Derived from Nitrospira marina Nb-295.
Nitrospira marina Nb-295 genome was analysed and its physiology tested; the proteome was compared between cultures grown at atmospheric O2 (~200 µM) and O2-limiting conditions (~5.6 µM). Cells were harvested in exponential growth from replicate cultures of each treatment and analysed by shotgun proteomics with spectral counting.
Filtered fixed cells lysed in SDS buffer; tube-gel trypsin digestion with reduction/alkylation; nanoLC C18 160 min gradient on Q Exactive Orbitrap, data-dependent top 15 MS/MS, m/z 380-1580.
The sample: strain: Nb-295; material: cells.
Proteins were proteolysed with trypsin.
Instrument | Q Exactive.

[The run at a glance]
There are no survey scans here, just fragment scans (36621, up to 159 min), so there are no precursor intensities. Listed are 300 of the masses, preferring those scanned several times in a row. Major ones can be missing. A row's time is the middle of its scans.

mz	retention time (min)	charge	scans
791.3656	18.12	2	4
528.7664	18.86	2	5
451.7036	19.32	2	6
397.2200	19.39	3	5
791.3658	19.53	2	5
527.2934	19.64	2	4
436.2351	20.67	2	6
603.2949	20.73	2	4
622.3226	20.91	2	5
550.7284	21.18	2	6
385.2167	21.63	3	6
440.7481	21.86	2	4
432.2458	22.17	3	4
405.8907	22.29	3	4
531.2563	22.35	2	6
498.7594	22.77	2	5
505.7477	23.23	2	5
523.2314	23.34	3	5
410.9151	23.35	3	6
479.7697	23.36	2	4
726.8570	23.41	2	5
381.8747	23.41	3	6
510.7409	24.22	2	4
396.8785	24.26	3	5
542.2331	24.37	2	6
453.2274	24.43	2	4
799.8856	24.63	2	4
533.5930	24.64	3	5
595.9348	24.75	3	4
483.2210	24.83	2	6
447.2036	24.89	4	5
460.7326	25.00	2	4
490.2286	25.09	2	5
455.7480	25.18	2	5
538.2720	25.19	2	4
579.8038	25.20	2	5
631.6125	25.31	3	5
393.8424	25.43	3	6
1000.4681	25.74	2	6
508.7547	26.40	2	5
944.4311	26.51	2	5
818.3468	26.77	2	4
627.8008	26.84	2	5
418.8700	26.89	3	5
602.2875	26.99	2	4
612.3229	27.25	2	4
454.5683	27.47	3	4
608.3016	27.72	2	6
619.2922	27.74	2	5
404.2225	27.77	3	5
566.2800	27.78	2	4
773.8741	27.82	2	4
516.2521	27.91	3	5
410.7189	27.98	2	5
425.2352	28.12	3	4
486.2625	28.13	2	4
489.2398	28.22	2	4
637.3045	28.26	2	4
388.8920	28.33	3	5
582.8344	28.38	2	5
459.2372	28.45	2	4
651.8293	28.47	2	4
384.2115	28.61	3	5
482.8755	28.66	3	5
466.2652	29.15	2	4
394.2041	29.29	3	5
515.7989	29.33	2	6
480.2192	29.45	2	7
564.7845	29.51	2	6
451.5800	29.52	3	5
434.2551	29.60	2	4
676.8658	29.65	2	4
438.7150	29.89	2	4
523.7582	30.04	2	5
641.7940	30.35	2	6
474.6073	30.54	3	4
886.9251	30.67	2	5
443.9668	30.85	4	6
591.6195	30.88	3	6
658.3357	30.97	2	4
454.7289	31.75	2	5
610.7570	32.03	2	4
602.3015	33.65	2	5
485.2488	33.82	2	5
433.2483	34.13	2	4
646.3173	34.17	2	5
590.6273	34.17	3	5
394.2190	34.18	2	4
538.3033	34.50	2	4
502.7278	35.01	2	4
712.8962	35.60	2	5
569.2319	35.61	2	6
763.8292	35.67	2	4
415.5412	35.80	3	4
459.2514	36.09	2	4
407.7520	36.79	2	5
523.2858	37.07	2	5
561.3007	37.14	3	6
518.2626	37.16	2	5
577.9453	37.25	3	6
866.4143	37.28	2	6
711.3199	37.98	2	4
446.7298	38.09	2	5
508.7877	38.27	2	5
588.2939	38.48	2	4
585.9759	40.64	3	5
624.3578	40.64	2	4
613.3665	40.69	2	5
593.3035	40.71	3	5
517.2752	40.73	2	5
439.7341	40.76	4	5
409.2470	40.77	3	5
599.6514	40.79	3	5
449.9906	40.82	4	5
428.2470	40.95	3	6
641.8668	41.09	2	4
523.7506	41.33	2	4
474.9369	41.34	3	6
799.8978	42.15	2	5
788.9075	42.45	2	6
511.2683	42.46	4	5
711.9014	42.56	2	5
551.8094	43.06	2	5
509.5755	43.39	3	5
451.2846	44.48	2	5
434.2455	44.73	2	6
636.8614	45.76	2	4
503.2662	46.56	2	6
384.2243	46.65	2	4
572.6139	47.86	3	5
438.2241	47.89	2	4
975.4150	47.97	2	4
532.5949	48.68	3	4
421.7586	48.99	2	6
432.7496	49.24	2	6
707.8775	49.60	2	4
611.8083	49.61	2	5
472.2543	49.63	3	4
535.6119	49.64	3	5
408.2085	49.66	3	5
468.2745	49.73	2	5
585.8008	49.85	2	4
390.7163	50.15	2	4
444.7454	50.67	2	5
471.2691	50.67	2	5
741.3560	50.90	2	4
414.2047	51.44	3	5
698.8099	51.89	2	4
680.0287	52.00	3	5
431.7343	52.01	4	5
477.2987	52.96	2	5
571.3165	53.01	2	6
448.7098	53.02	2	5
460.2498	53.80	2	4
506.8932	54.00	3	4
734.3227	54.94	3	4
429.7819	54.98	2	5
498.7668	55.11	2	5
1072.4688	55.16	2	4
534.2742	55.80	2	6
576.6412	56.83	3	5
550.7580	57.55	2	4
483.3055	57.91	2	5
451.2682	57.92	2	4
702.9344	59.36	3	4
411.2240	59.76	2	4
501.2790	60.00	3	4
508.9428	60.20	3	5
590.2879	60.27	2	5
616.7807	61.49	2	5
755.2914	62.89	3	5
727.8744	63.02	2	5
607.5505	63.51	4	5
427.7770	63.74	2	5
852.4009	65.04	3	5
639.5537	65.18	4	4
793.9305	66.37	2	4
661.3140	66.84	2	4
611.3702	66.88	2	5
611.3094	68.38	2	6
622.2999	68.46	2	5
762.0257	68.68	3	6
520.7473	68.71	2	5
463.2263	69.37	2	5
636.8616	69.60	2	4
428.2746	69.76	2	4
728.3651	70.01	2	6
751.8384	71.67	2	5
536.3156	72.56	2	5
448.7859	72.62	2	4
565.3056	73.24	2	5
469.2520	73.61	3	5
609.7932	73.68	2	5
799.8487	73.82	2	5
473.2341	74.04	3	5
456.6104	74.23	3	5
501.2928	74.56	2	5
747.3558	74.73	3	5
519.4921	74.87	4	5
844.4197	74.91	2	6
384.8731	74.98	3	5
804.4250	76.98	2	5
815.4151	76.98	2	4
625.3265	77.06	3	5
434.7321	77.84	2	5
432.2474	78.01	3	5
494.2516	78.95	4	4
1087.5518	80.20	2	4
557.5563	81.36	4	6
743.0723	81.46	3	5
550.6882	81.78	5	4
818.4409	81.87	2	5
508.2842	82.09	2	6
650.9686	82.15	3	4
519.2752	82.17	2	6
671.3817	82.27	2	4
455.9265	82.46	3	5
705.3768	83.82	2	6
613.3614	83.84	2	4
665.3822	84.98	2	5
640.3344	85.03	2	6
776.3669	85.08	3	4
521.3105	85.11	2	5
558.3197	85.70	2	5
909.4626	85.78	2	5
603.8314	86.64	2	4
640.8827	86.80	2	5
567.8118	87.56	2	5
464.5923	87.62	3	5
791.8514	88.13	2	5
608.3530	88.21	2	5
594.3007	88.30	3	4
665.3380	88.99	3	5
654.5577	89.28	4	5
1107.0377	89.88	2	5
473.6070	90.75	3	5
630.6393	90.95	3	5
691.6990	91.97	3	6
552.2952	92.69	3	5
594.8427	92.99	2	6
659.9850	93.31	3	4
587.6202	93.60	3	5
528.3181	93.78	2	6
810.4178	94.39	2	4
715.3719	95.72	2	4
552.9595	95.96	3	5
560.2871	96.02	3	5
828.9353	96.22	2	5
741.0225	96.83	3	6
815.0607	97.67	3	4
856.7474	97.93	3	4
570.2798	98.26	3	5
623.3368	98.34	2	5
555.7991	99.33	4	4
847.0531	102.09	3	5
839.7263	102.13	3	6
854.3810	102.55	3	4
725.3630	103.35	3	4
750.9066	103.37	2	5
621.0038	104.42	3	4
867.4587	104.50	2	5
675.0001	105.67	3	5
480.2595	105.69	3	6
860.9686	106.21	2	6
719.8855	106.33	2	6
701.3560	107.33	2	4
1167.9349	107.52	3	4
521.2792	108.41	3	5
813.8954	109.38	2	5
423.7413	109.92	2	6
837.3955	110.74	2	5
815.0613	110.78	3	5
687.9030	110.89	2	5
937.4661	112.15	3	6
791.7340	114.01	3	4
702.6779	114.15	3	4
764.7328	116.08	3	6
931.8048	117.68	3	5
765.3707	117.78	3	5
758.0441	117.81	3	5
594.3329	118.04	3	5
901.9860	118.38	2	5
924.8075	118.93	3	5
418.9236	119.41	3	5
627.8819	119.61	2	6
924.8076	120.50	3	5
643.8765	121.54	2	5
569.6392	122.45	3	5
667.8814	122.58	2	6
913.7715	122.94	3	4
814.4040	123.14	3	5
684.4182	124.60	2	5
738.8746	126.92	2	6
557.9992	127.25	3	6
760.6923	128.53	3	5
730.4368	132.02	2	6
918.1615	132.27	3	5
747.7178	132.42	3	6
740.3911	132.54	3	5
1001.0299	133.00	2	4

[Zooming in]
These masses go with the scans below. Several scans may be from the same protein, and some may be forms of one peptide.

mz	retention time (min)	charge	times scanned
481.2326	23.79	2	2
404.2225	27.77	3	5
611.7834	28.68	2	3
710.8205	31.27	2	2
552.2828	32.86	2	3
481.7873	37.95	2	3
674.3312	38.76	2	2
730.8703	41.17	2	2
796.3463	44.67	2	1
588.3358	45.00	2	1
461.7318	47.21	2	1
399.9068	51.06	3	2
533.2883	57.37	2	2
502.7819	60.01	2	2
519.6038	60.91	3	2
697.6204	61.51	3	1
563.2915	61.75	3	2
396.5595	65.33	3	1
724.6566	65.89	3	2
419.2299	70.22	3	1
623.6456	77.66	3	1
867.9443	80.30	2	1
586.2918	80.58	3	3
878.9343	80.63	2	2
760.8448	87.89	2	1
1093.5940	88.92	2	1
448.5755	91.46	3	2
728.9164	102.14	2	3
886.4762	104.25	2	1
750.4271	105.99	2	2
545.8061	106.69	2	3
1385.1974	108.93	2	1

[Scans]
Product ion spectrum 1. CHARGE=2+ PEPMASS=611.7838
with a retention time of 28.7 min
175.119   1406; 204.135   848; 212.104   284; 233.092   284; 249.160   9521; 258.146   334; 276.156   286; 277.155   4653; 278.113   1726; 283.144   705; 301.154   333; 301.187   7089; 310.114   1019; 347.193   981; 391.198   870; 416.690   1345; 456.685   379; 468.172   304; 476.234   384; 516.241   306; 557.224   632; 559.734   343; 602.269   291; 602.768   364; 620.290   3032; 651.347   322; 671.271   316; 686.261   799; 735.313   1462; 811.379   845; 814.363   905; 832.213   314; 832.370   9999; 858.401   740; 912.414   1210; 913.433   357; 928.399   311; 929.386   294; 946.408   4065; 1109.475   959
Likeliest peptide: IYNPDGSEAEK (99%)
Protein: Diaminopimelate epimerase (dapF, A0ABM8QJW8, Nitrospira defluvii)
Peaks accounted for: y8+ (832.370); a2+ (249.160); b2+ (277.155); y9+ (946.408); y6+ (620.290); internal YN (278.113); y7+ (735.313); y8++ (416.690); y3+ (347.193); y10+ (1109.475); y8-H2O+ (814.363); b3+ (391.198); internal PDGSEA (557.224); y4+ (476.234); y2-H2O+ (258.146); y9-H2O+ (928.399); y2+ (276.156); internal NP (212.104)

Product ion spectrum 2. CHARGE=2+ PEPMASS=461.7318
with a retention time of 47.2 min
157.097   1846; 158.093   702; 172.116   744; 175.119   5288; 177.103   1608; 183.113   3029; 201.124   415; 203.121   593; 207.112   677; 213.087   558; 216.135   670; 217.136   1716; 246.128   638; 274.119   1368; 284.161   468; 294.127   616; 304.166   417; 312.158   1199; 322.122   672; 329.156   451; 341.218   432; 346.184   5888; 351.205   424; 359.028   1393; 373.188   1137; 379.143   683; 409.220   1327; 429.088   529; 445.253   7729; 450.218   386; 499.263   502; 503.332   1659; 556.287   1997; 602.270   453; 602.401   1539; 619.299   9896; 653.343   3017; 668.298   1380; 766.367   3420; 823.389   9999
Likeliest peptide: VGFC(pam)VGNR (90%)
Protein: Glutamate--pyruvate aminotransferase AlaC (alaC, A0ABM8QV46, Nitrospira defluvii)
Peaks accounted for: y7+ (823.389); y5+ (619.299); y4+ (445.253); y3+ (346.184); y1+ (175.119); y6+ (766.367); b2+ (157.097); y1-NH3+ (158.093); internal GFC(pam) (379.143); internal FC(pam) (322.122); internal FC(pam)-CO (294.127); y5-NH3+ (602.270); y3-NH3+ (329.156); b3+ (304.166)

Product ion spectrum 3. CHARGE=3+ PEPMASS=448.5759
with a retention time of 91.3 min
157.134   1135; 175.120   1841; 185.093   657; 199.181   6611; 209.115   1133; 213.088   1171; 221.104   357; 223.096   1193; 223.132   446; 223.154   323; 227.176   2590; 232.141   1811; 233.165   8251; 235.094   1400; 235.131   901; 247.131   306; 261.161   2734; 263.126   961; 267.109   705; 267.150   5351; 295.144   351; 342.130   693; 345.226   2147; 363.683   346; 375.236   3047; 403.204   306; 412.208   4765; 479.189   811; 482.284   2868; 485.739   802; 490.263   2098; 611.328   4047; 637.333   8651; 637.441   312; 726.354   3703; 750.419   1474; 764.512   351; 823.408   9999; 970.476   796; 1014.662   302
Likeliest peptide: ILFFPDEHLGR (99%)
Protein: Quinolinate synthase (nadA, A0A0K2G935, Nitrospira moscoviensis)
Peaks accounted for: y7+ (823.408); internal LF-CO (233.165); a2+ (199.181); internal FF-CO (267.150); y7++ (412.208); y5+ (611.328); y6+ (726.354); y4+ (482.284); internal LF (261.161); b2+ (227.176); y3+ (345.226); y1+ (175.120); y2+ (232.141); internal PD (213.088); internal PDEH (479.189); y8++ (485.739); y8+ (970.476); internal EH (267.109); internal PDE (342.130); internal PD-CO (185.093); internal FF (295.144); y6++ (363.683); y7-H2O++ (403.204)

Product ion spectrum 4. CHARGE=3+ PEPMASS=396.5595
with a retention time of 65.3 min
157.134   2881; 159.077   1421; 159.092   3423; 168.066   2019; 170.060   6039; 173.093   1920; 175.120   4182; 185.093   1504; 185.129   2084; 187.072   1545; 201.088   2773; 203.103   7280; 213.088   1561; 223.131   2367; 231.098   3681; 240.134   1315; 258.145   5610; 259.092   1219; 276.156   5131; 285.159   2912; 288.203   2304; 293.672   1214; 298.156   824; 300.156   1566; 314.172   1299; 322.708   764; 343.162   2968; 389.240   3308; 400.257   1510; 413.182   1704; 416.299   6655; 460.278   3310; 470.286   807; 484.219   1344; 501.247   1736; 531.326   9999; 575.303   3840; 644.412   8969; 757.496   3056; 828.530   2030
Likeliest peptide: TEEALVEKLR (99%)
Protein: Uncharacterized protein (NSPZN2_100309, A0ABM8R2V9, Nitrospira defluvii)
Peaks accounted for: y5+ (644.412); a2+ (203.103); y3+ (416.299); y1+ (175.120); b2+ (231.098); y6+ (757.496); y2+ (288.203); y7+ (828.530); b2-H2O+ (213.088); internal EAL (314.172); y8-H2O++ (470.286); y5++ (322.708)

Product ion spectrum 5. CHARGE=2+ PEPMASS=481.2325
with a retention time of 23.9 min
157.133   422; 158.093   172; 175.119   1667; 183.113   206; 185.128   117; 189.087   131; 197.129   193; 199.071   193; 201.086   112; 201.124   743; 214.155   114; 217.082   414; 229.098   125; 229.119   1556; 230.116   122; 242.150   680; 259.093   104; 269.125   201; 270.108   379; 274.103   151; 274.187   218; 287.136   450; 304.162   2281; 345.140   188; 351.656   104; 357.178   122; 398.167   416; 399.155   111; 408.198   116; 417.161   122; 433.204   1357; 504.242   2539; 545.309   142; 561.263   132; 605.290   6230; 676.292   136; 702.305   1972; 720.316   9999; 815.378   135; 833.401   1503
Likeliest peptide: GAIDTAEER (99%)
Protein: corrinoid adenosyltransferase (cobO, A0ABM8RRD7, Nitrospira defluvii)
Peaks accounted for: y6+ (720.316); y5+ (605.290); y4+ (504.242); y2+ (304.162); y6-H2O+ (702.305); y1+ (175.119); internal ID (229.119); y7+ (833.401); y3+ (433.204); internal ID-CO (201.124); b3+ (242.150); y2-NH3+ (287.136); internal AI-CO (157.133); internal DT (217.082); internal DT-H2O (199.071); y1-NH3+ (158.093); internal DT-CO (189.087); internal DTAE (417.161); b4+ (357.178); internal AI (185.128); y7-H2O++ (408.198); a3+ (214.155); internal AE (201.086); y6-H2O++ (351.656); internal EE (259.093)

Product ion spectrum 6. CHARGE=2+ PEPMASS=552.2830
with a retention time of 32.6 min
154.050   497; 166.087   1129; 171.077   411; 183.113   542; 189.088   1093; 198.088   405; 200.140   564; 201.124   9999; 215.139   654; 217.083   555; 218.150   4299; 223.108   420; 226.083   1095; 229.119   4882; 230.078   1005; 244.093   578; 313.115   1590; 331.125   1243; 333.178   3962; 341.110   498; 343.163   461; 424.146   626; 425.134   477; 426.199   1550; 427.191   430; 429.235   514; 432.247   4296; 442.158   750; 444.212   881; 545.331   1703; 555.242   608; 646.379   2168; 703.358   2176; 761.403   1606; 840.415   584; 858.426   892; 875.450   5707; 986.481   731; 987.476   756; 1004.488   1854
Likeliest peptide: VENDTIVDAK (99%)
Protein: a variant or close relative of Iron-sulfur cluster assembly scaffold protein IscU (iscU, A0ABM8QL31, Nitrospira defluvii)
Peaks accounted for: a2+ (201.124); y8+ (875.450); b2+ (229.119); y2+ (218.150); y4+ (432.247); y3+ (333.178); y6+ (646.379); y9+ (1004.488); y5+ (545.331); y7+ (761.403); internal NDT-H2O (313.115); internal NDT (331.125); internal EN-H2O (226.083); internal DT-CO (189.088); internal ND (230.078); y8-NH3+ (858.426); internal NDTI (444.212); y9-H2O+ M+1 (987.476); y9-H2O+ (986.481); internal TI (215.139); internal EN (244.093); y2-H2O+ (200.140); internal DT (217.083); internal DTIV (429.235); b3+ (343.163)

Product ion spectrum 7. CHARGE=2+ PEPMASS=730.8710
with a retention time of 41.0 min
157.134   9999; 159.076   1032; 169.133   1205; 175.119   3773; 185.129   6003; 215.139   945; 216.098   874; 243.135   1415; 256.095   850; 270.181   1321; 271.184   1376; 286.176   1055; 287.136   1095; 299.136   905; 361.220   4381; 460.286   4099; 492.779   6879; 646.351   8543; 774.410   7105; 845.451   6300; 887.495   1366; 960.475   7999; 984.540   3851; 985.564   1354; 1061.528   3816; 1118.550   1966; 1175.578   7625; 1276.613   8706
Likeliest peptide: AITGGTDAQGEVSVR (99%)
Protein: 2-isopropylmalate synthase (leuA, A0A0K2G8K3, Nitrospira moscoviensis)
Peaks accounted for: a2+ (157.134); y13+ (1276.613); y6+ (646.351); y9+ (960.475); y12+ (1175.578); y7+ (774.410); y8+ (845.451); b2+ (185.129); y3+ (361.220); y4+ (460.286); y10+ (1061.528); y1+ (175.119); y11+ (1118.550); b3+ (286.176); internal TG (159.076); internal IT (215.139); internal TGG (216.098)

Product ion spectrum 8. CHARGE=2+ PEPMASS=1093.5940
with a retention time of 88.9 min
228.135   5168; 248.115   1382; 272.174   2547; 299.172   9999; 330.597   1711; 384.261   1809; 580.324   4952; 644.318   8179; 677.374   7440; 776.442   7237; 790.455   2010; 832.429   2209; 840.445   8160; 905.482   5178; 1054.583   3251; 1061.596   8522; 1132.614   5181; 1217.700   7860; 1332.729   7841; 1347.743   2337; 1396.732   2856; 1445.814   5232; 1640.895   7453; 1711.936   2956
Likeliest peptide: VQAAQPGRRC(cam)FVAGAIGPTTK at M+1 (50%)
Protein: Methionine synthase (metH, A0A0K2GCU2, Nitrospira moscoviensis), if the peptide is right
Peaks accounted for: b3+ (299.172); y11+ (1061.596); b2+ (228.135)

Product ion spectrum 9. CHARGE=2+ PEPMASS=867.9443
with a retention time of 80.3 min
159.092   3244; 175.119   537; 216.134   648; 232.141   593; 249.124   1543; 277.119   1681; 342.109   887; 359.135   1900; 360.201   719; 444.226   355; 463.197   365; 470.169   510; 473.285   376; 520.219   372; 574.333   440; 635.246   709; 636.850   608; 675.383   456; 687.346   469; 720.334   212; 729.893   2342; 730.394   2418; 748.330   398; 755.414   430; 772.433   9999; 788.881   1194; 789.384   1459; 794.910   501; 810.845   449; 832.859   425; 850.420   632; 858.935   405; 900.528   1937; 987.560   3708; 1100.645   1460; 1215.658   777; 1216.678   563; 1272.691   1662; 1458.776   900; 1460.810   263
Likeliest peptide: FEWGDLSKPTTLQGR (99%)
Protein: Uncharacterized protein (NSPZN2_11494, A0ABN7KWG7, Nitrospira defluvii)
Peaks accounted for: y7+ (772.433); y9+ (987.560); imm. W (159.092); y13++ M+1 (730.394); y13++ (729.893); y8+ (900.528); internal WGD (359.135); b2+ (277.119); y12+ (1272.691); a2+ (249.124); y10+ (1100.645); y13+ (1458.776); y3+ (360.201); b5+ (635.246); internal SK (216.134); y12++ (636.850); y2+ (232.141); y1+ (175.119); y6+ (675.383); y5+ (574.333); y7-NH3+ (755.414); precursor-H2O++ (858.935); b6+ (748.330); y4+ (473.285); b4+ (520.219); b3+ (463.197); a6+ (720.334)

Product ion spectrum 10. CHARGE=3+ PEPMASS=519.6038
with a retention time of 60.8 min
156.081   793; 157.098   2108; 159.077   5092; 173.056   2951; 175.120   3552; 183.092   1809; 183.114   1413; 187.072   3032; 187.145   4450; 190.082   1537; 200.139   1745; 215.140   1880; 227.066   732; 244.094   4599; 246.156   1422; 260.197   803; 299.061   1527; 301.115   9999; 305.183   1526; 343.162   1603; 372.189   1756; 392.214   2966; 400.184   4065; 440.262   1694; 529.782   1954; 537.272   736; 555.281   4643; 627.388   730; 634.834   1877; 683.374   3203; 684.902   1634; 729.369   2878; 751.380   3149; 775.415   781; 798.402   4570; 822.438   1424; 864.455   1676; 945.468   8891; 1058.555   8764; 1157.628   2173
Likeliest peptide: no confident match

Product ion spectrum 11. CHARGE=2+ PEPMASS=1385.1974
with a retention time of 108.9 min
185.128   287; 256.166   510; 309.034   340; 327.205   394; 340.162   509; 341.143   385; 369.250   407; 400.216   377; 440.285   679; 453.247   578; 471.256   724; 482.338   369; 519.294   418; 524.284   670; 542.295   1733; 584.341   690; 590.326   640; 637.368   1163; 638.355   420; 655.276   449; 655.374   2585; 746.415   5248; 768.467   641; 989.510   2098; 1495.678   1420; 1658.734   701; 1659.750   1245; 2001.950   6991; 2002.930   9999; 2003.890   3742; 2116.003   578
Likeliest peptide: LAISQAAIPFVYGNYGDQN(deam)GVASGLSR (90%)
Protein: 2-oxoacid:ferredoxin oxidoreductase, beta subunit (forB, A0A0K2G8D4, Nitrospira moscoviensis)
Peaks accounted for: y19+ (2001.950); y8+ (746.415); b7+ (655.374); y10+ (989.510); y15+ (1495.678); y16+ M+1 (1659.750); b7-H2O+ (637.368); y16+ (1658.734); b6+ (584.341); b8+ (768.467); y6+ (590.326); internal AAI (256.166); b7-NH3+ (638.355); y5+ (519.294); internal AISQ (400.216); b2+ (185.128)

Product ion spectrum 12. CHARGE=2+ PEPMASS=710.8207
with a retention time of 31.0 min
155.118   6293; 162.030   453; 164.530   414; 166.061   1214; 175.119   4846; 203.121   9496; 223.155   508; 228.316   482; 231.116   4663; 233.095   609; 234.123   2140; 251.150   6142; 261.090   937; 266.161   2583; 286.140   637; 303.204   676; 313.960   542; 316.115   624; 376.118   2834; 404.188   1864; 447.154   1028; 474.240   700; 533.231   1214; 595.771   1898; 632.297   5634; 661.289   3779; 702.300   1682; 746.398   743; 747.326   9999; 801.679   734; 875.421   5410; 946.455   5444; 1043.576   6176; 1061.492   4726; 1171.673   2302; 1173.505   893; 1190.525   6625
Likeliest peptide: VMEDAKN(deam)VENDR (99%)
Protein: 2-oxoacid:ferredoxin oxidoreductase, beta subunit (forB, A0A0K2G8D4, Nitrospira moscoviensis)
Peaks accounted for: y6+ (747.326); a2+ (203.121); y10+ (1190.525); y5+ (632.297); y8+ (946.455); y7+ (875.421); y1+ (175.119); y9+ (1061.492); b2+ (231.116); y11++ (661.289); internal MED (376.118); y10++ (595.771); y3+ (404.188); precursor-NH3++ (702.300); y4+ (533.231); internal MEDA (447.154); internal ME (261.090); y10-NH3+ (1173.505); internal EDA (316.115); internal ME-CO (233.095)

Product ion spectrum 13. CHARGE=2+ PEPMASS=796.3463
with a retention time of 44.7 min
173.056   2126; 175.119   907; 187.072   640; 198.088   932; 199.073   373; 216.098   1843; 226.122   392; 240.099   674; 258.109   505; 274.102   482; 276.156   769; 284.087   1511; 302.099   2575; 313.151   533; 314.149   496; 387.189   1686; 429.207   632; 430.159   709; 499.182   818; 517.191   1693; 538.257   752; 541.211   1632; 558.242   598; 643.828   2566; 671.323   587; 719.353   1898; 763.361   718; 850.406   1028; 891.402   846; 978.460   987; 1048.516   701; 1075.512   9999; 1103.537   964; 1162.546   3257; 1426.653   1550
Likeliest peptide: DGEQSPGASMNVE(me)EK (65%)
Protein: 2-isopropylmalate synthase (leuA, A0A0K2G8K3, Nitrospira moscoviensis), if the peptide is right
Peaks accounted for: y10+ (1075.512); y11+ (1162.546); b3+ (302.099); b2+ (173.056); internal QS (216.098); b5+ (517.191); b3-H2O+ (284.087); y7+ (850.406); y9+ (978.460); internal QS-H2O (198.088); b5-H2O+ (499.182); y2+ (276.156); y10++ (538.257); y6+ (763.361); b4+ (430.159); internal EQ-H2O (240.099); internal GE (187.072); internal QSP (313.151); internal EQ (258.109); a3+ (274.102)

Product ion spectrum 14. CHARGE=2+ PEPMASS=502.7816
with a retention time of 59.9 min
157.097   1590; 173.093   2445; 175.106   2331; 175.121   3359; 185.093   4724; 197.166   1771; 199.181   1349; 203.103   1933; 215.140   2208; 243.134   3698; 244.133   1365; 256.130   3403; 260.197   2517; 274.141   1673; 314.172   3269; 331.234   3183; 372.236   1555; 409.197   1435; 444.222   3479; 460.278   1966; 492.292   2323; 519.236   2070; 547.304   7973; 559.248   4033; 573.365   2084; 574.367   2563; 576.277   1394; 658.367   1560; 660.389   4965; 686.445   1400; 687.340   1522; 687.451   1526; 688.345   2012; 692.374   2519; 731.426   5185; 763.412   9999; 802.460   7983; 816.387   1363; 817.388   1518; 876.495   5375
Likeliest peptide: TTAALGMALR (99%)
Protein: corrinoid adenosyltransferase (cobO, A0ABM8RRD7, Nitrospira defluvii)
Peaks accounted for: y8+ (802.460); y5+ (547.304); y7+ (731.426); y6+ (660.389); b2-H2O+ (185.093); b3-H2O+ (256.130); y1+ (175.121); a2+ (175.106); b2+ (203.103); b3+ (274.141)

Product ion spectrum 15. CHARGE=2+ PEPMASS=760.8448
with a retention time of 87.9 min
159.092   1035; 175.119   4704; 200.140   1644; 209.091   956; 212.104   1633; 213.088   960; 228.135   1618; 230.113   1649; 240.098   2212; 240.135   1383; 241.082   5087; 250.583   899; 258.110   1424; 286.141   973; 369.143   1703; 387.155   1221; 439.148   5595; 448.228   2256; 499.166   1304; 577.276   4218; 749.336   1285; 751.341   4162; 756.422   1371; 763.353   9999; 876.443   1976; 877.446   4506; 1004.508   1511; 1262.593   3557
Likeliest peptide: unidentified

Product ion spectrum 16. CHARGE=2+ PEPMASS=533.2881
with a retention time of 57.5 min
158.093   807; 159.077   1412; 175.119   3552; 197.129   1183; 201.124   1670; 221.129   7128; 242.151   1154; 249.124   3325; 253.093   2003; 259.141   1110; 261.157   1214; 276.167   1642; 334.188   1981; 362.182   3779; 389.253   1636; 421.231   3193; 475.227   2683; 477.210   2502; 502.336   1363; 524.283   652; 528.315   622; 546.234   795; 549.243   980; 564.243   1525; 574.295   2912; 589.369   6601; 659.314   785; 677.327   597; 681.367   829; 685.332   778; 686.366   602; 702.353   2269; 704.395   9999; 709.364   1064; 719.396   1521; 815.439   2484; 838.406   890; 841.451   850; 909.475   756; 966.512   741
Likeliest peptide: (pyro)-QIHDSLITR (99%)
Protein: Putative Universal stress protein UspA (Modular protein) (NIDE0562, D8PAS7, Nitrospira defluvii)
Peaks accounted for: y6+ (704.395); y5+ (589.369); b3+ (362.182); y1+ (175.119); y7++ (421.231); b4+ (477.210); internal HD (253.093); a3+ (334.188); internal SL (201.124); y2+ (276.167); y3+ (389.253); b5+ (564.243); y4+ (502.336); a2+ (197.129); y2-NH3+ (259.141); y7+ (841.451); y1-NH3+ (158.093); b5-H2O+ (546.234); b6-H2O+ (659.314); precursor-H2O++ (524.283); b6+ (677.327)

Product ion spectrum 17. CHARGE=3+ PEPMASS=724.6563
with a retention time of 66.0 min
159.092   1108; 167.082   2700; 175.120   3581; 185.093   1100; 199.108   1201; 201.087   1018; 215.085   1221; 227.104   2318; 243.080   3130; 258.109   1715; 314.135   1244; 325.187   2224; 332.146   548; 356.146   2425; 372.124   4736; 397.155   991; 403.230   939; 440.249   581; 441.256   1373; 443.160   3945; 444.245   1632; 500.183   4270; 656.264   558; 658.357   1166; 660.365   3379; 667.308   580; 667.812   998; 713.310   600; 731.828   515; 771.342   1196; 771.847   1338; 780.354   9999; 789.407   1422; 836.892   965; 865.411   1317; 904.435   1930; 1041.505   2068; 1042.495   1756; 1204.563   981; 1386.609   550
Likeliest peptide: (pyro)-QMEAGLPEEYHDEKELDR (99%)
Protein: Putative Universal stress protein UspA (Modular protein) (NIDE0562, D8PAS7, Nitrospira defluvii)
Peaks accounted for: y12++ (780.354); b3+ (372.124); b5+ (500.183); b4+ (443.160); y1+ (175.120); y5+ (660.365); b2+ (243.080); internal PEE (356.146); internal PE (227.104); y8+ (1041.505); y7+ (904.435); internal EAG (258.109); y6+ (789.407); y12-NH3++ (771.847); y14++ (865.411); a2+ (215.085); internal PE-CO (199.108); y12-H2O++ (771.342); internal EA (201.087); y9+ (1204.563); y13++ (836.892); y3+ (403.230); y10++ (667.308); internal PEEYH (656.264); y11++ (731.828)

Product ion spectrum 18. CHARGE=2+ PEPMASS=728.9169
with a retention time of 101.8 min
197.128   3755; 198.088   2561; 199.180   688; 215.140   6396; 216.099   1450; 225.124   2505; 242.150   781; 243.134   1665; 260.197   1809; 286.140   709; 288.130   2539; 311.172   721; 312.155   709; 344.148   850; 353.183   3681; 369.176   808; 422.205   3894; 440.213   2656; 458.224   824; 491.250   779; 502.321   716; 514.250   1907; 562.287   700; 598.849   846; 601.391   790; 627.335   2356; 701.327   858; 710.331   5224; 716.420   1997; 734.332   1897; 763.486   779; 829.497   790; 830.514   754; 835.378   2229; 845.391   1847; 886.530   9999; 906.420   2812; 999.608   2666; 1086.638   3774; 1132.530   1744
Likeliest peptide: ELQSLGLDVE(me)LVK (60%); alternatively ELQSLGLDVELVK(me) (20%)
Protein: DNA-directed RNA polymerase subunit beta (rpoB, A0A0K2GAJ6, Nitrospira moscoviensis), if the peptide is right
Peaks accounted for (first sequence): y8+ (886.530); a2+ (215.140); y10+ (1086.638); b3-H2O+ (353.183); y9+ (999.608); b4-H2O+ (440.213); internal QS-H2O (198.088); b2-H2O+ (225.124); y6+ (716.420); b2+ (243.134); internal QS (216.099); y11-H2O++ (598.849); b4+ (458.224); y7+ (829.497); y5+ (601.391); internal LQ (242.150); y4+ (502.321); internal GLD (286.140)

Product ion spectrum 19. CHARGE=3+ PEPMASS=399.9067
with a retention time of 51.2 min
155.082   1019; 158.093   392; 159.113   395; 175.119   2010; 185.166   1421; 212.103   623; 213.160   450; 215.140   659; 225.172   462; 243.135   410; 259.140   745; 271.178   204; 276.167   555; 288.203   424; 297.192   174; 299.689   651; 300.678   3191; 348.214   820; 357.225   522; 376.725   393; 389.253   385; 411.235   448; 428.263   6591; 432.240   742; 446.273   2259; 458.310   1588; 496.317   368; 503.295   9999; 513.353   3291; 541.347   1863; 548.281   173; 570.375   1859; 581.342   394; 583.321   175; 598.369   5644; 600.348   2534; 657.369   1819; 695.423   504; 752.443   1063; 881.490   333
Likeliest peptide: RLSALGPGGLTR (99%)
Protein: DNA-directed RNA polymerase subunit beta (rpoB, A0A0K2GAJ6, Nitrospira moscoviensis)
Peaks accounted for: y5+ (503.295); b4+ (428.263); b6+ (598.369); a5+ (513.353); y6++ (300.678); y6+ (600.348); y4+ (446.273); y1+ (175.119); b5+ (541.347); a6+ (570.375); y7+ (657.369); b8+ (752.443); internal GP (155.082); b7++ (348.214); y2-NH3+ (259.140); internal LT (215.140); b6++ (299.689); internal GPG (212.103); y2+ (276.167); b3+ (357.225); b7+ (695.423); b4-NH3+ (411.235); b6-NH3+ (581.342); b8++ (376.725); y1-NH3+ (158.093); y3+ (389.253); b5++ (271.178); y6-NH3+ (583.321)

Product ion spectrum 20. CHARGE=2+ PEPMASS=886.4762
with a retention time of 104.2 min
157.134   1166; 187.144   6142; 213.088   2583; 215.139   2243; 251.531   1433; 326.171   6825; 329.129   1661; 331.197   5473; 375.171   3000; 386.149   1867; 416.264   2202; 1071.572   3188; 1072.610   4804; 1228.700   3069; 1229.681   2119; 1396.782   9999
Likeliest peptide: TIC(cam)PAGVDVSELILQR at M+1 (90%)
Protein: D-lactate dehydrogenase (cytochrome) (NSPZN2_40137, A0ABN7LT32, Nitrospira defluvii)
Peaks accounted for: y13+ (1396.782); a2+ (187.144); y9+ (1072.610); y11+ (1228.700); b3+ (375.171); b2+ (215.139); y3+ (416.264); internal C(cam)PAG (386.149); internal C(cam)PA (329.129)

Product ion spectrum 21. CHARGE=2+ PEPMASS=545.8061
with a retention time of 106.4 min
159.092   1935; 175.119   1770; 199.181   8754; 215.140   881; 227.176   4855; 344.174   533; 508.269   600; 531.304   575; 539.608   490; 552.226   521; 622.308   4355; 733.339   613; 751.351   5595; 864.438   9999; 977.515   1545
Likeliest peptide: LLIENFWR (99%)
Protein: Threonine--tRNA ligase (thrS, A0A0K2G831, Nitrospira moscoviensis)
Peaks accounted for: y6+ (864.438); a2+ (199.181); y5+ (751.351); b2+ (227.176); y4+ (622.308); imm. W (159.092); y1+ (175.119); y7+ (977.515); y5-H2O+ (733.339); y3+ (508.269); y2-NH3+ (344.174)

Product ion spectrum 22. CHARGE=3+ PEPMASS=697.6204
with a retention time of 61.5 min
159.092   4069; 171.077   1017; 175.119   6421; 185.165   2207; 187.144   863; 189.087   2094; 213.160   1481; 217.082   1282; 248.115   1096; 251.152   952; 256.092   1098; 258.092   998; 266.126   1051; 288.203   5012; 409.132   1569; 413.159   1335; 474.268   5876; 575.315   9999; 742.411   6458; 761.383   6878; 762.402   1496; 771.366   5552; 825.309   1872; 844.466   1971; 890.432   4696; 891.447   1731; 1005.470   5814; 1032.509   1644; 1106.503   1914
Likeliest peptide: QHC(cam)PC(cam)AAC(cam)TDEWTGELR (99%)
Protein: GBBH-like_N domain-containing protein (NSPZN2_20040, A0ABN7LF81, Nitrospira defluvii)
Peaks accounted for: y5+ (575.315); y6+ (761.383); y1+ (175.119); y4+ (474.268); y8+ (1005.470); y2+ (288.203); y7+ (890.432); imm. W (159.092); internal TD-CO (189.087); y9+ (1106.503); b7+ (825.309); b3-NH3+ (409.132); b7++ (413.159); internal TD (217.082); b2-H2O+ (248.115); b2+ (266.126); internal C(cam)P (258.092)

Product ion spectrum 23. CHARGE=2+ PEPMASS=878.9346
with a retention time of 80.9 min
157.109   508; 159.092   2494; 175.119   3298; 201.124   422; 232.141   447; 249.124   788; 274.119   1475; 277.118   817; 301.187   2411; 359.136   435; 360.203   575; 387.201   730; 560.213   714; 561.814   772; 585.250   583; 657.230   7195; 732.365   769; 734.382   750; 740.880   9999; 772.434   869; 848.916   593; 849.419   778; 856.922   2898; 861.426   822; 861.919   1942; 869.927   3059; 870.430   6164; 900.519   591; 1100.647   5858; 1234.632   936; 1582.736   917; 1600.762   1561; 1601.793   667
Against scan 9, this peptide measures about 21.98 Da heavier. Recurring here: that scan's b2+, y1+, y2+, y3+, y7+, y8+ and y10+. Shifted by that mass, divided by the ion's charge: that scan's b5+ to 657.230, y13++ to 740.880.
Likeliest peptide: FEWGDLSKPTTLQGR + a sodium ion in place of a proton (+21.982 Da) (site open) (90%)
Protein: Uncharacterized protein (NSPZN2_11494, A0ABN7KWG7, Nitrospira defluvii)
Peaks accounted for: y13++ (740.880); b5+ (657.230); precursor-NH3++ (870.430); y10+ (1100.647); y1+ (175.119); precursor-H2O++ (869.927); imm. W (159.092); b14+ (1582.736); y7+ (772.434); b2+ (277.118); a2+ (249.124); y13-NH3++ (732.365); y8+ (900.519); y3+ (360.203); y1-H2O+ (157.109); y2+ (232.141); internal LS (201.124)

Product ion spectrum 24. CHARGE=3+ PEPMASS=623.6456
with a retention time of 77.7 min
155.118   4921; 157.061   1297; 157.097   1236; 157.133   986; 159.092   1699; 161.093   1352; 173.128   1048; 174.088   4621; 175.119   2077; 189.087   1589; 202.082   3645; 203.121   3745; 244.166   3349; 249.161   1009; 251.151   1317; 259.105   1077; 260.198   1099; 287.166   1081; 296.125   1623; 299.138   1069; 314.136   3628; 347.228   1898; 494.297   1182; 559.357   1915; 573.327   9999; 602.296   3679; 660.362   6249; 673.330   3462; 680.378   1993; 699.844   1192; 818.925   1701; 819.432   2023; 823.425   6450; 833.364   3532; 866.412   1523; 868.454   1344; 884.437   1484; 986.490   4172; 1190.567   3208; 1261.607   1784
Likeliest peptide: unknown

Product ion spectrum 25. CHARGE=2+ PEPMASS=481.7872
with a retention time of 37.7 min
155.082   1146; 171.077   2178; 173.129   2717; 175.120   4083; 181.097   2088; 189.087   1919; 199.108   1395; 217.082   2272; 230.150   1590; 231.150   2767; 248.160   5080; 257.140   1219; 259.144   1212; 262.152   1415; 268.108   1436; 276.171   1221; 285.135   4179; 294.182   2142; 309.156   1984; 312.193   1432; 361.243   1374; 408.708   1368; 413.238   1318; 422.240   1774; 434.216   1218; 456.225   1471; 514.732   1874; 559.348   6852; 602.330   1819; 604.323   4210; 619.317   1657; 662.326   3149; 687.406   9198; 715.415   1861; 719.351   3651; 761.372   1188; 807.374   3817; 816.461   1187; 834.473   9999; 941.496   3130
Likeliest peptide: KFGAPTITK (98%)
Protein: Chaperonin GroEL (groEL, A0A0K2G9S5, Nitrospira moscoviensis)
Peaks accounted for: y8+ (834.473); y7+ (687.406); y5+ (559.348); y2+ (248.160); internal PTI-H2O (294.182); b7+ (715.415); b6+ (602.330); y2-H2O+ (230.150); internal PTI (312.193); y3+ (361.243); internal PTIT (413.238); b2+ (276.171); b2-NH3+ (259.144); b8+ (816.461)

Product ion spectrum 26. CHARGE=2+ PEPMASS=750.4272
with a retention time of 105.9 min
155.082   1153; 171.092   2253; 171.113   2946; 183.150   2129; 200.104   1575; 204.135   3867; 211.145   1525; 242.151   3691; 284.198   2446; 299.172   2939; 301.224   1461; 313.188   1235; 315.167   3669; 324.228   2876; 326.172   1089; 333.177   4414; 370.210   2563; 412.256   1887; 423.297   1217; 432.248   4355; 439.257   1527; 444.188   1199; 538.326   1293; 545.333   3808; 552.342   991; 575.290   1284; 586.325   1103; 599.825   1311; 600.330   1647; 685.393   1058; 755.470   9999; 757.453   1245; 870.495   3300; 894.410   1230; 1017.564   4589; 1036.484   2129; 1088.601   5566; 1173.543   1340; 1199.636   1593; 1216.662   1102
Likeliest peptide: unassigned

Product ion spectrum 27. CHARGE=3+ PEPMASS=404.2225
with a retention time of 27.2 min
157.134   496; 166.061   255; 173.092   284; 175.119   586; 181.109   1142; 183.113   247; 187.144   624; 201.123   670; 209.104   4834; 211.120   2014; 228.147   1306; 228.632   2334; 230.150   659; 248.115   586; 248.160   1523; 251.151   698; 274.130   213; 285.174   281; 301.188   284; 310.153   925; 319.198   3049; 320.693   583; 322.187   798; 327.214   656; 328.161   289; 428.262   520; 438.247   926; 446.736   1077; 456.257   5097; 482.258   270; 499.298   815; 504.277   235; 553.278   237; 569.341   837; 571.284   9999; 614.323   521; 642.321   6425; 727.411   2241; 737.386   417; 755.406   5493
Likeliest peptide: ARVEDALHATK (99%)
Protein: Chaperonin GroEL (groEL, A0A0K2G9S5, Nitrospira moscoviensis)
Peaks accounted for: b5+ (571.284); b6+ (642.321); b7+ (755.406); b4+ (456.257); internal HA (209.104); y3+ (319.198); b4++ (228.632); a7+ (727.411); b2-NH3+ (211.120); y2+ (248.160); b2+ (228.147); internal HA-CO (181.109); b8++ (446.736); b4-H2O+ (438.247); internal HAT (310.153); y5+ (569.341); internal ALH (322.187); internal LH (251.151); y2-H2O+ (230.150); b3+ (327.214); y6++ (320.693); a6+ (614.323); a4+ (428.262); y3-H2O+ (301.188); internal AT (173.092); y5++ (285.174); b9++ (482.258); b5-H2O+ (553.278)

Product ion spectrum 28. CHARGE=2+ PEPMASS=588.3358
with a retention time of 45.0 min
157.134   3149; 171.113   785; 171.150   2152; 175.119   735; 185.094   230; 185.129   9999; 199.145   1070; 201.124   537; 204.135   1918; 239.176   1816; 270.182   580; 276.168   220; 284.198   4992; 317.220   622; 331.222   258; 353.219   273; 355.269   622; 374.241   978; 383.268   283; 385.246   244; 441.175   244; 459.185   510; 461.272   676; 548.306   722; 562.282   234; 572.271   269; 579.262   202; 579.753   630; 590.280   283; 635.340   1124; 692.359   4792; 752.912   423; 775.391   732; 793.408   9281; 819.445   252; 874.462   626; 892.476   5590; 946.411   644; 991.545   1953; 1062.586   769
Likeliest peptide: VAIVTGSSSGIGK (99%)
Protein: 3-oxoacyl-(Acyl-carrier-protein) reductase (fabG, A0A0K2GC46, Nitrospira moscoviensis)
Peaks accounted for: internal AI (185.129); y9+ (793.408); y10+ (892.476); b3+ (284.198); y8+ (692.359); internal AI-CO (157.134); y2+ (204.135); y7+ (635.340); y4+ (374.241); b2+ (171.113); y9-H2O+ (775.391); y6+ (548.306); y5+ (461.272); y10-H2O+ (874.462); a4+ (355.269); y3+ (317.220); internal VT (201.124); b4+ (383.268); internal AIVT (385.246)

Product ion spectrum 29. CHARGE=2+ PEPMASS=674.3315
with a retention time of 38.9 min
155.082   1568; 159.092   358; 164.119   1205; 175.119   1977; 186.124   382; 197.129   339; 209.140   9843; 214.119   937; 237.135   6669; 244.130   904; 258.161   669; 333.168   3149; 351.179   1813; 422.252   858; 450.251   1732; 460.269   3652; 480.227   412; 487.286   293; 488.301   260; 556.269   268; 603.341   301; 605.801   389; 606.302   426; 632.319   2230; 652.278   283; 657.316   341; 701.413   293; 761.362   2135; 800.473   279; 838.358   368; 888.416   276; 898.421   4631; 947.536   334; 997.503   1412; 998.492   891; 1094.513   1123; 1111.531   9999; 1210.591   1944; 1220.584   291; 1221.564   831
Likeliest peptide: HVNVHEGDWVR (99%)
Protein: DNA-directed RNA polymerase subunit beta' (rpoC, D8PCU5, Nitrospira defluvii)
Peaks accounted for: y9+ (1111.531); a2+ (209.140); b2+ (237.135); y7+ (898.421); y3+ (460.269); b3-H2O+ (333.168); y5+ (632.319); y6+ (761.362); y1+ (175.119); y10+ (1210.591); b3+ (351.179); b4+ (450.251); y9-NH3+ (1094.513); internal VN (214.119); a4+ (422.252); y10++ M+1 (606.302); y10++ (605.801); internal VN-CO (186.124); imm. W (159.092); y9++ (556.269)

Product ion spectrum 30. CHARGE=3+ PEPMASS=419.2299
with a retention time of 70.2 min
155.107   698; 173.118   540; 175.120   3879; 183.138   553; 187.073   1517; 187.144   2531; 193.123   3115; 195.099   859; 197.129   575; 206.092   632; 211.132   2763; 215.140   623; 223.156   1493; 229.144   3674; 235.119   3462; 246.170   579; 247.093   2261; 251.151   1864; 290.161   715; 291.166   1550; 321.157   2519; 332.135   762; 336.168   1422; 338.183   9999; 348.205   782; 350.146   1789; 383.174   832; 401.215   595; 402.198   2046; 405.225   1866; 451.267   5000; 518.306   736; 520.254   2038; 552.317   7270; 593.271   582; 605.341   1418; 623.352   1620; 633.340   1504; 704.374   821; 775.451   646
Likeliest peptide: DPHLGLATIYR (99%)
Protein: Ferric uptake regulation protein (fur, A0A0K2G8T7, Nitrospira moscoviensis)
Peaks accounted for: y2+ (338.183); y4+ (552.317); y3+ (451.267); y1+ (175.120); internal PH (235.119); internal TI-CO (187.144); y2-NH3+ (321.157); b5+ (520.254); internal PHLG (405.225); internal HL (251.151); b3+ (350.146); y5+ (623.352); b6+ (633.340); internal HL-CO (223.156); y5-H2O+ (605.341); b7+ (704.374); internal PHL (348.205); b3-H2O+ (332.135); internal PHLGL (518.306); y7-H2O+ (775.451); internal TI (215.140); internal TI-H2O (197.129)

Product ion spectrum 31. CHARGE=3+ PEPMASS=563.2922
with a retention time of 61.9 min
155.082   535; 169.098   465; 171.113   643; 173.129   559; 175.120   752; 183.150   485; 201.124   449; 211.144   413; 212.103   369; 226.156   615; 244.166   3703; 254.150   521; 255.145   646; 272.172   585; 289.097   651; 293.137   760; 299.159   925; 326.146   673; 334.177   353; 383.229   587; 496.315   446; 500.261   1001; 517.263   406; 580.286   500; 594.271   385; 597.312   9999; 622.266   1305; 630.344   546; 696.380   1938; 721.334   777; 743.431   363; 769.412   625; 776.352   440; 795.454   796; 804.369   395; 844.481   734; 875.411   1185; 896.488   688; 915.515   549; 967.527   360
Likeliest peptide: VAGC(cam)AYVATVVPNNPR (99%)
Protein: 2-oxoacid:ferredoxin oxidoreductase, beta subunit (forB, A0A0K2G8D4, Nitrospira moscoviensis)
Peaks accounted for: y5+ (597.312); y6+ (696.380); b6+ (622.266); b9-H2O+ (875.411); y4+ (500.261); y5++ (299.159); y7+ (795.454); b7+ (721.334); y1+ (175.120); y8+ (896.488); internal PNN (326.146); internal AGC(cam) (289.097); y2-NH3+ (255.145); b2+ (171.113); y2+ (272.172); internal TV-CO (173.129); y5-NH3+ (580.286); internal TV (201.124); a6+ (594.271); internal PN (212.103); y9+ (967.527); internal AYV (334.177)

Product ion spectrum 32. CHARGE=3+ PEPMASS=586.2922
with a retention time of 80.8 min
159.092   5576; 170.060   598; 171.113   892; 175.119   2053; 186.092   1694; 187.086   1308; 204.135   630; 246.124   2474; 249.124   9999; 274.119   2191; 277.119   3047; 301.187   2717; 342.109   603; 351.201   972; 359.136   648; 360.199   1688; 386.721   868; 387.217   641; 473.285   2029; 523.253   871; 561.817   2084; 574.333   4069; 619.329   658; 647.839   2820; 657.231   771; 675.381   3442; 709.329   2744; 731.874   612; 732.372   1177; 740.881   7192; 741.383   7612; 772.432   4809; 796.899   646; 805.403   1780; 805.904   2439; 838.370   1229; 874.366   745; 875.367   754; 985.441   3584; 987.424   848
The same neutral mass as scan 23, at another charge and at about the same time. The peaks in common include scan 23's b2+, b5+, y1+, y3+, y7+ and y13++.
Likeliest peptide: FEWGDLSKPTTLQGR + a sodium ion in place of a proton (+21.982 Da) (site open) (90%)
Protein: Uncharacterized protein (NSPZN2_11494, A0ABN7KWG7, Nitrospira defluvii)
Peaks accounted for: a2+ (249.124); y13++ M+1 (741.383); y13++ (740.881); imm. W (159.092); y7+ (772.432); y5+ (574.333); b8+ (985.441); y6+ (675.381); b2+ (277.119); y12++ (647.839); y14++ M+1 (805.904); y1+ (175.119); y4+ (473.285); y14++ (805.403); y3+ (360.199); y13-NH3++ (732.372); y7++ (386.721); b5+ (657.231); y11++ (619.329); y13-H2O++ (731.874)

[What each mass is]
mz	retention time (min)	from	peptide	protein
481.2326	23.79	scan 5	GAIDTAEER	cobO
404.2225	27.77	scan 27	ARVEDALHATK	groEL
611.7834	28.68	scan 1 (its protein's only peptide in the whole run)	IYNPDGSEAEK	dapF (rests on one peptide)
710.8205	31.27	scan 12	VMEDAKN(deam)VENDR	forB
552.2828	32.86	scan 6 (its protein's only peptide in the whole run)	VENDTIVDAK	a variant or close relative of iscU (rests on one peptide)
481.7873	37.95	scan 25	KFGAPTITK	groEL
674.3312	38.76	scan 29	HVNVHEGDWVR	rpoC
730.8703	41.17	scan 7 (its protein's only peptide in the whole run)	AITGGTDAQGEVSVR	leuA (rests on one peptide)
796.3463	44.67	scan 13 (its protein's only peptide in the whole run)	DGEQSPGASMNVE(me)EK (uncertain)	leuA, if the peptide is right (rests on one peptide)
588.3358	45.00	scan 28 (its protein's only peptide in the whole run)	VAIVTGSSSGIGK	fabG (rests on one peptide)
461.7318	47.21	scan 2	VGFC(pam)VGNR	alaC
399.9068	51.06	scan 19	RLSALGPGGLTR	rpoB
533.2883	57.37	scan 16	(pyro)-QIHDSLITR	Putative Universal stress protein UspA (Modular protein) (D8PAS7)
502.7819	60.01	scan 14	TTAALGMALR	cobO
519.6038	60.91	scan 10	not assigned	-
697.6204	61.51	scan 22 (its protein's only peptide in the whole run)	QHC(cam)PC(cam)AAC(cam)TDEWTGELR	GBBH-like_N domain-containing protein (A0ABN7LF81) (rests on one peptide)
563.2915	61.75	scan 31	VAGC(cam)AYVATVVPNNPR	forB
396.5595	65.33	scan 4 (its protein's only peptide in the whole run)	TEEALVEKLR	Uncharacterized protein (A0ABM8R2V9) (rests on one peptide)
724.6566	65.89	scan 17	(pyro)-QMEAGLPEEYHDEKELDR	Putative Universal stress protein UspA (Modular protein) (D8PAS7)
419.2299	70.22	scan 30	DPHLGLATIYR	fur
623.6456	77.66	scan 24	not assigned	-
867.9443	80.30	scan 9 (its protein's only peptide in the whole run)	FEWGDLSKPTTLQGR	Uncharacterized protein (A0ABN7KWG7) (rests on one peptide)
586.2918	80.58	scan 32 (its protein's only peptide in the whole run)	FEWGDLSKPTTLQGR, carrying a sodium ion in place of a proton (+21.982 Da) at an undetermined site	Uncharacterized protein (A0ABN7KWG7) (rests on one peptide)
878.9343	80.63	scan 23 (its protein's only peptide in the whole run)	FEWGDLSKPTTLQGR with a sodium ion in place of a proton (+21.982 Da) (unlocalised)	Uncharacterized protein (A0ABN7KWG7) (rests on one peptide)
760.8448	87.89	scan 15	not assigned	-
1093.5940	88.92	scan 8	VQAAQPGRRC(cam)FVAGAIGPTTK at M+1 (uncertain)	metH, if the peptide is right
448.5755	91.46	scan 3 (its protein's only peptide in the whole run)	ILFFPDEHLGR	nadA (rests on one peptide)
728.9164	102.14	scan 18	ELQSLGLDVE(me)LVK (uncertain)	rpoB, if the peptide is right
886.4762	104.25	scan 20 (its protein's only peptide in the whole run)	TIC(cam)PAGVDVSELILQR at M+1	D-lactate dehydrogenase (cytochrome) (A0ABN7LT32) (rests on one peptide)
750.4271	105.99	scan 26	not assigned	-
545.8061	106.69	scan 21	LLIENFWR	thrS
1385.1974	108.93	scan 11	LAISQAAIPFVYGNYGDQN(deam)GVASGLSR	forB

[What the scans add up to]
- Scans 5 and 14: 2 peptides of corrinoid adenosyltransferase (cobO, A0ABM8RRD7, Nitrospira defluvii). These scans cover residues 52-61 and 77-85 of its 208 residues.
- Scans 11, 12 and 31: 3 peptides of 2-oxoacid:ferredoxin oxidoreductase, beta subunit (forB, A0A0K2G8D4, Nitrospira moscoviensis). These scans cover residues 84-110, 197-212 and 250-261 of its 299 residues.
- Scans 16 and 17: 2 peptides of Putative Universal stress protein UspA (Modular protein) (NIDE0562, D8PAS7, Nitrospira defluvii). These scans cover residues 50-67 and 70-78 of its 703 residues.
- Scans 25 and 27: 2 peptides of Chaperonin GroEL (groEL, A0A0K2G9S5, Nitrospira moscoviensis). These scans cover residues 42-50 and 393-403 of its 545 residues.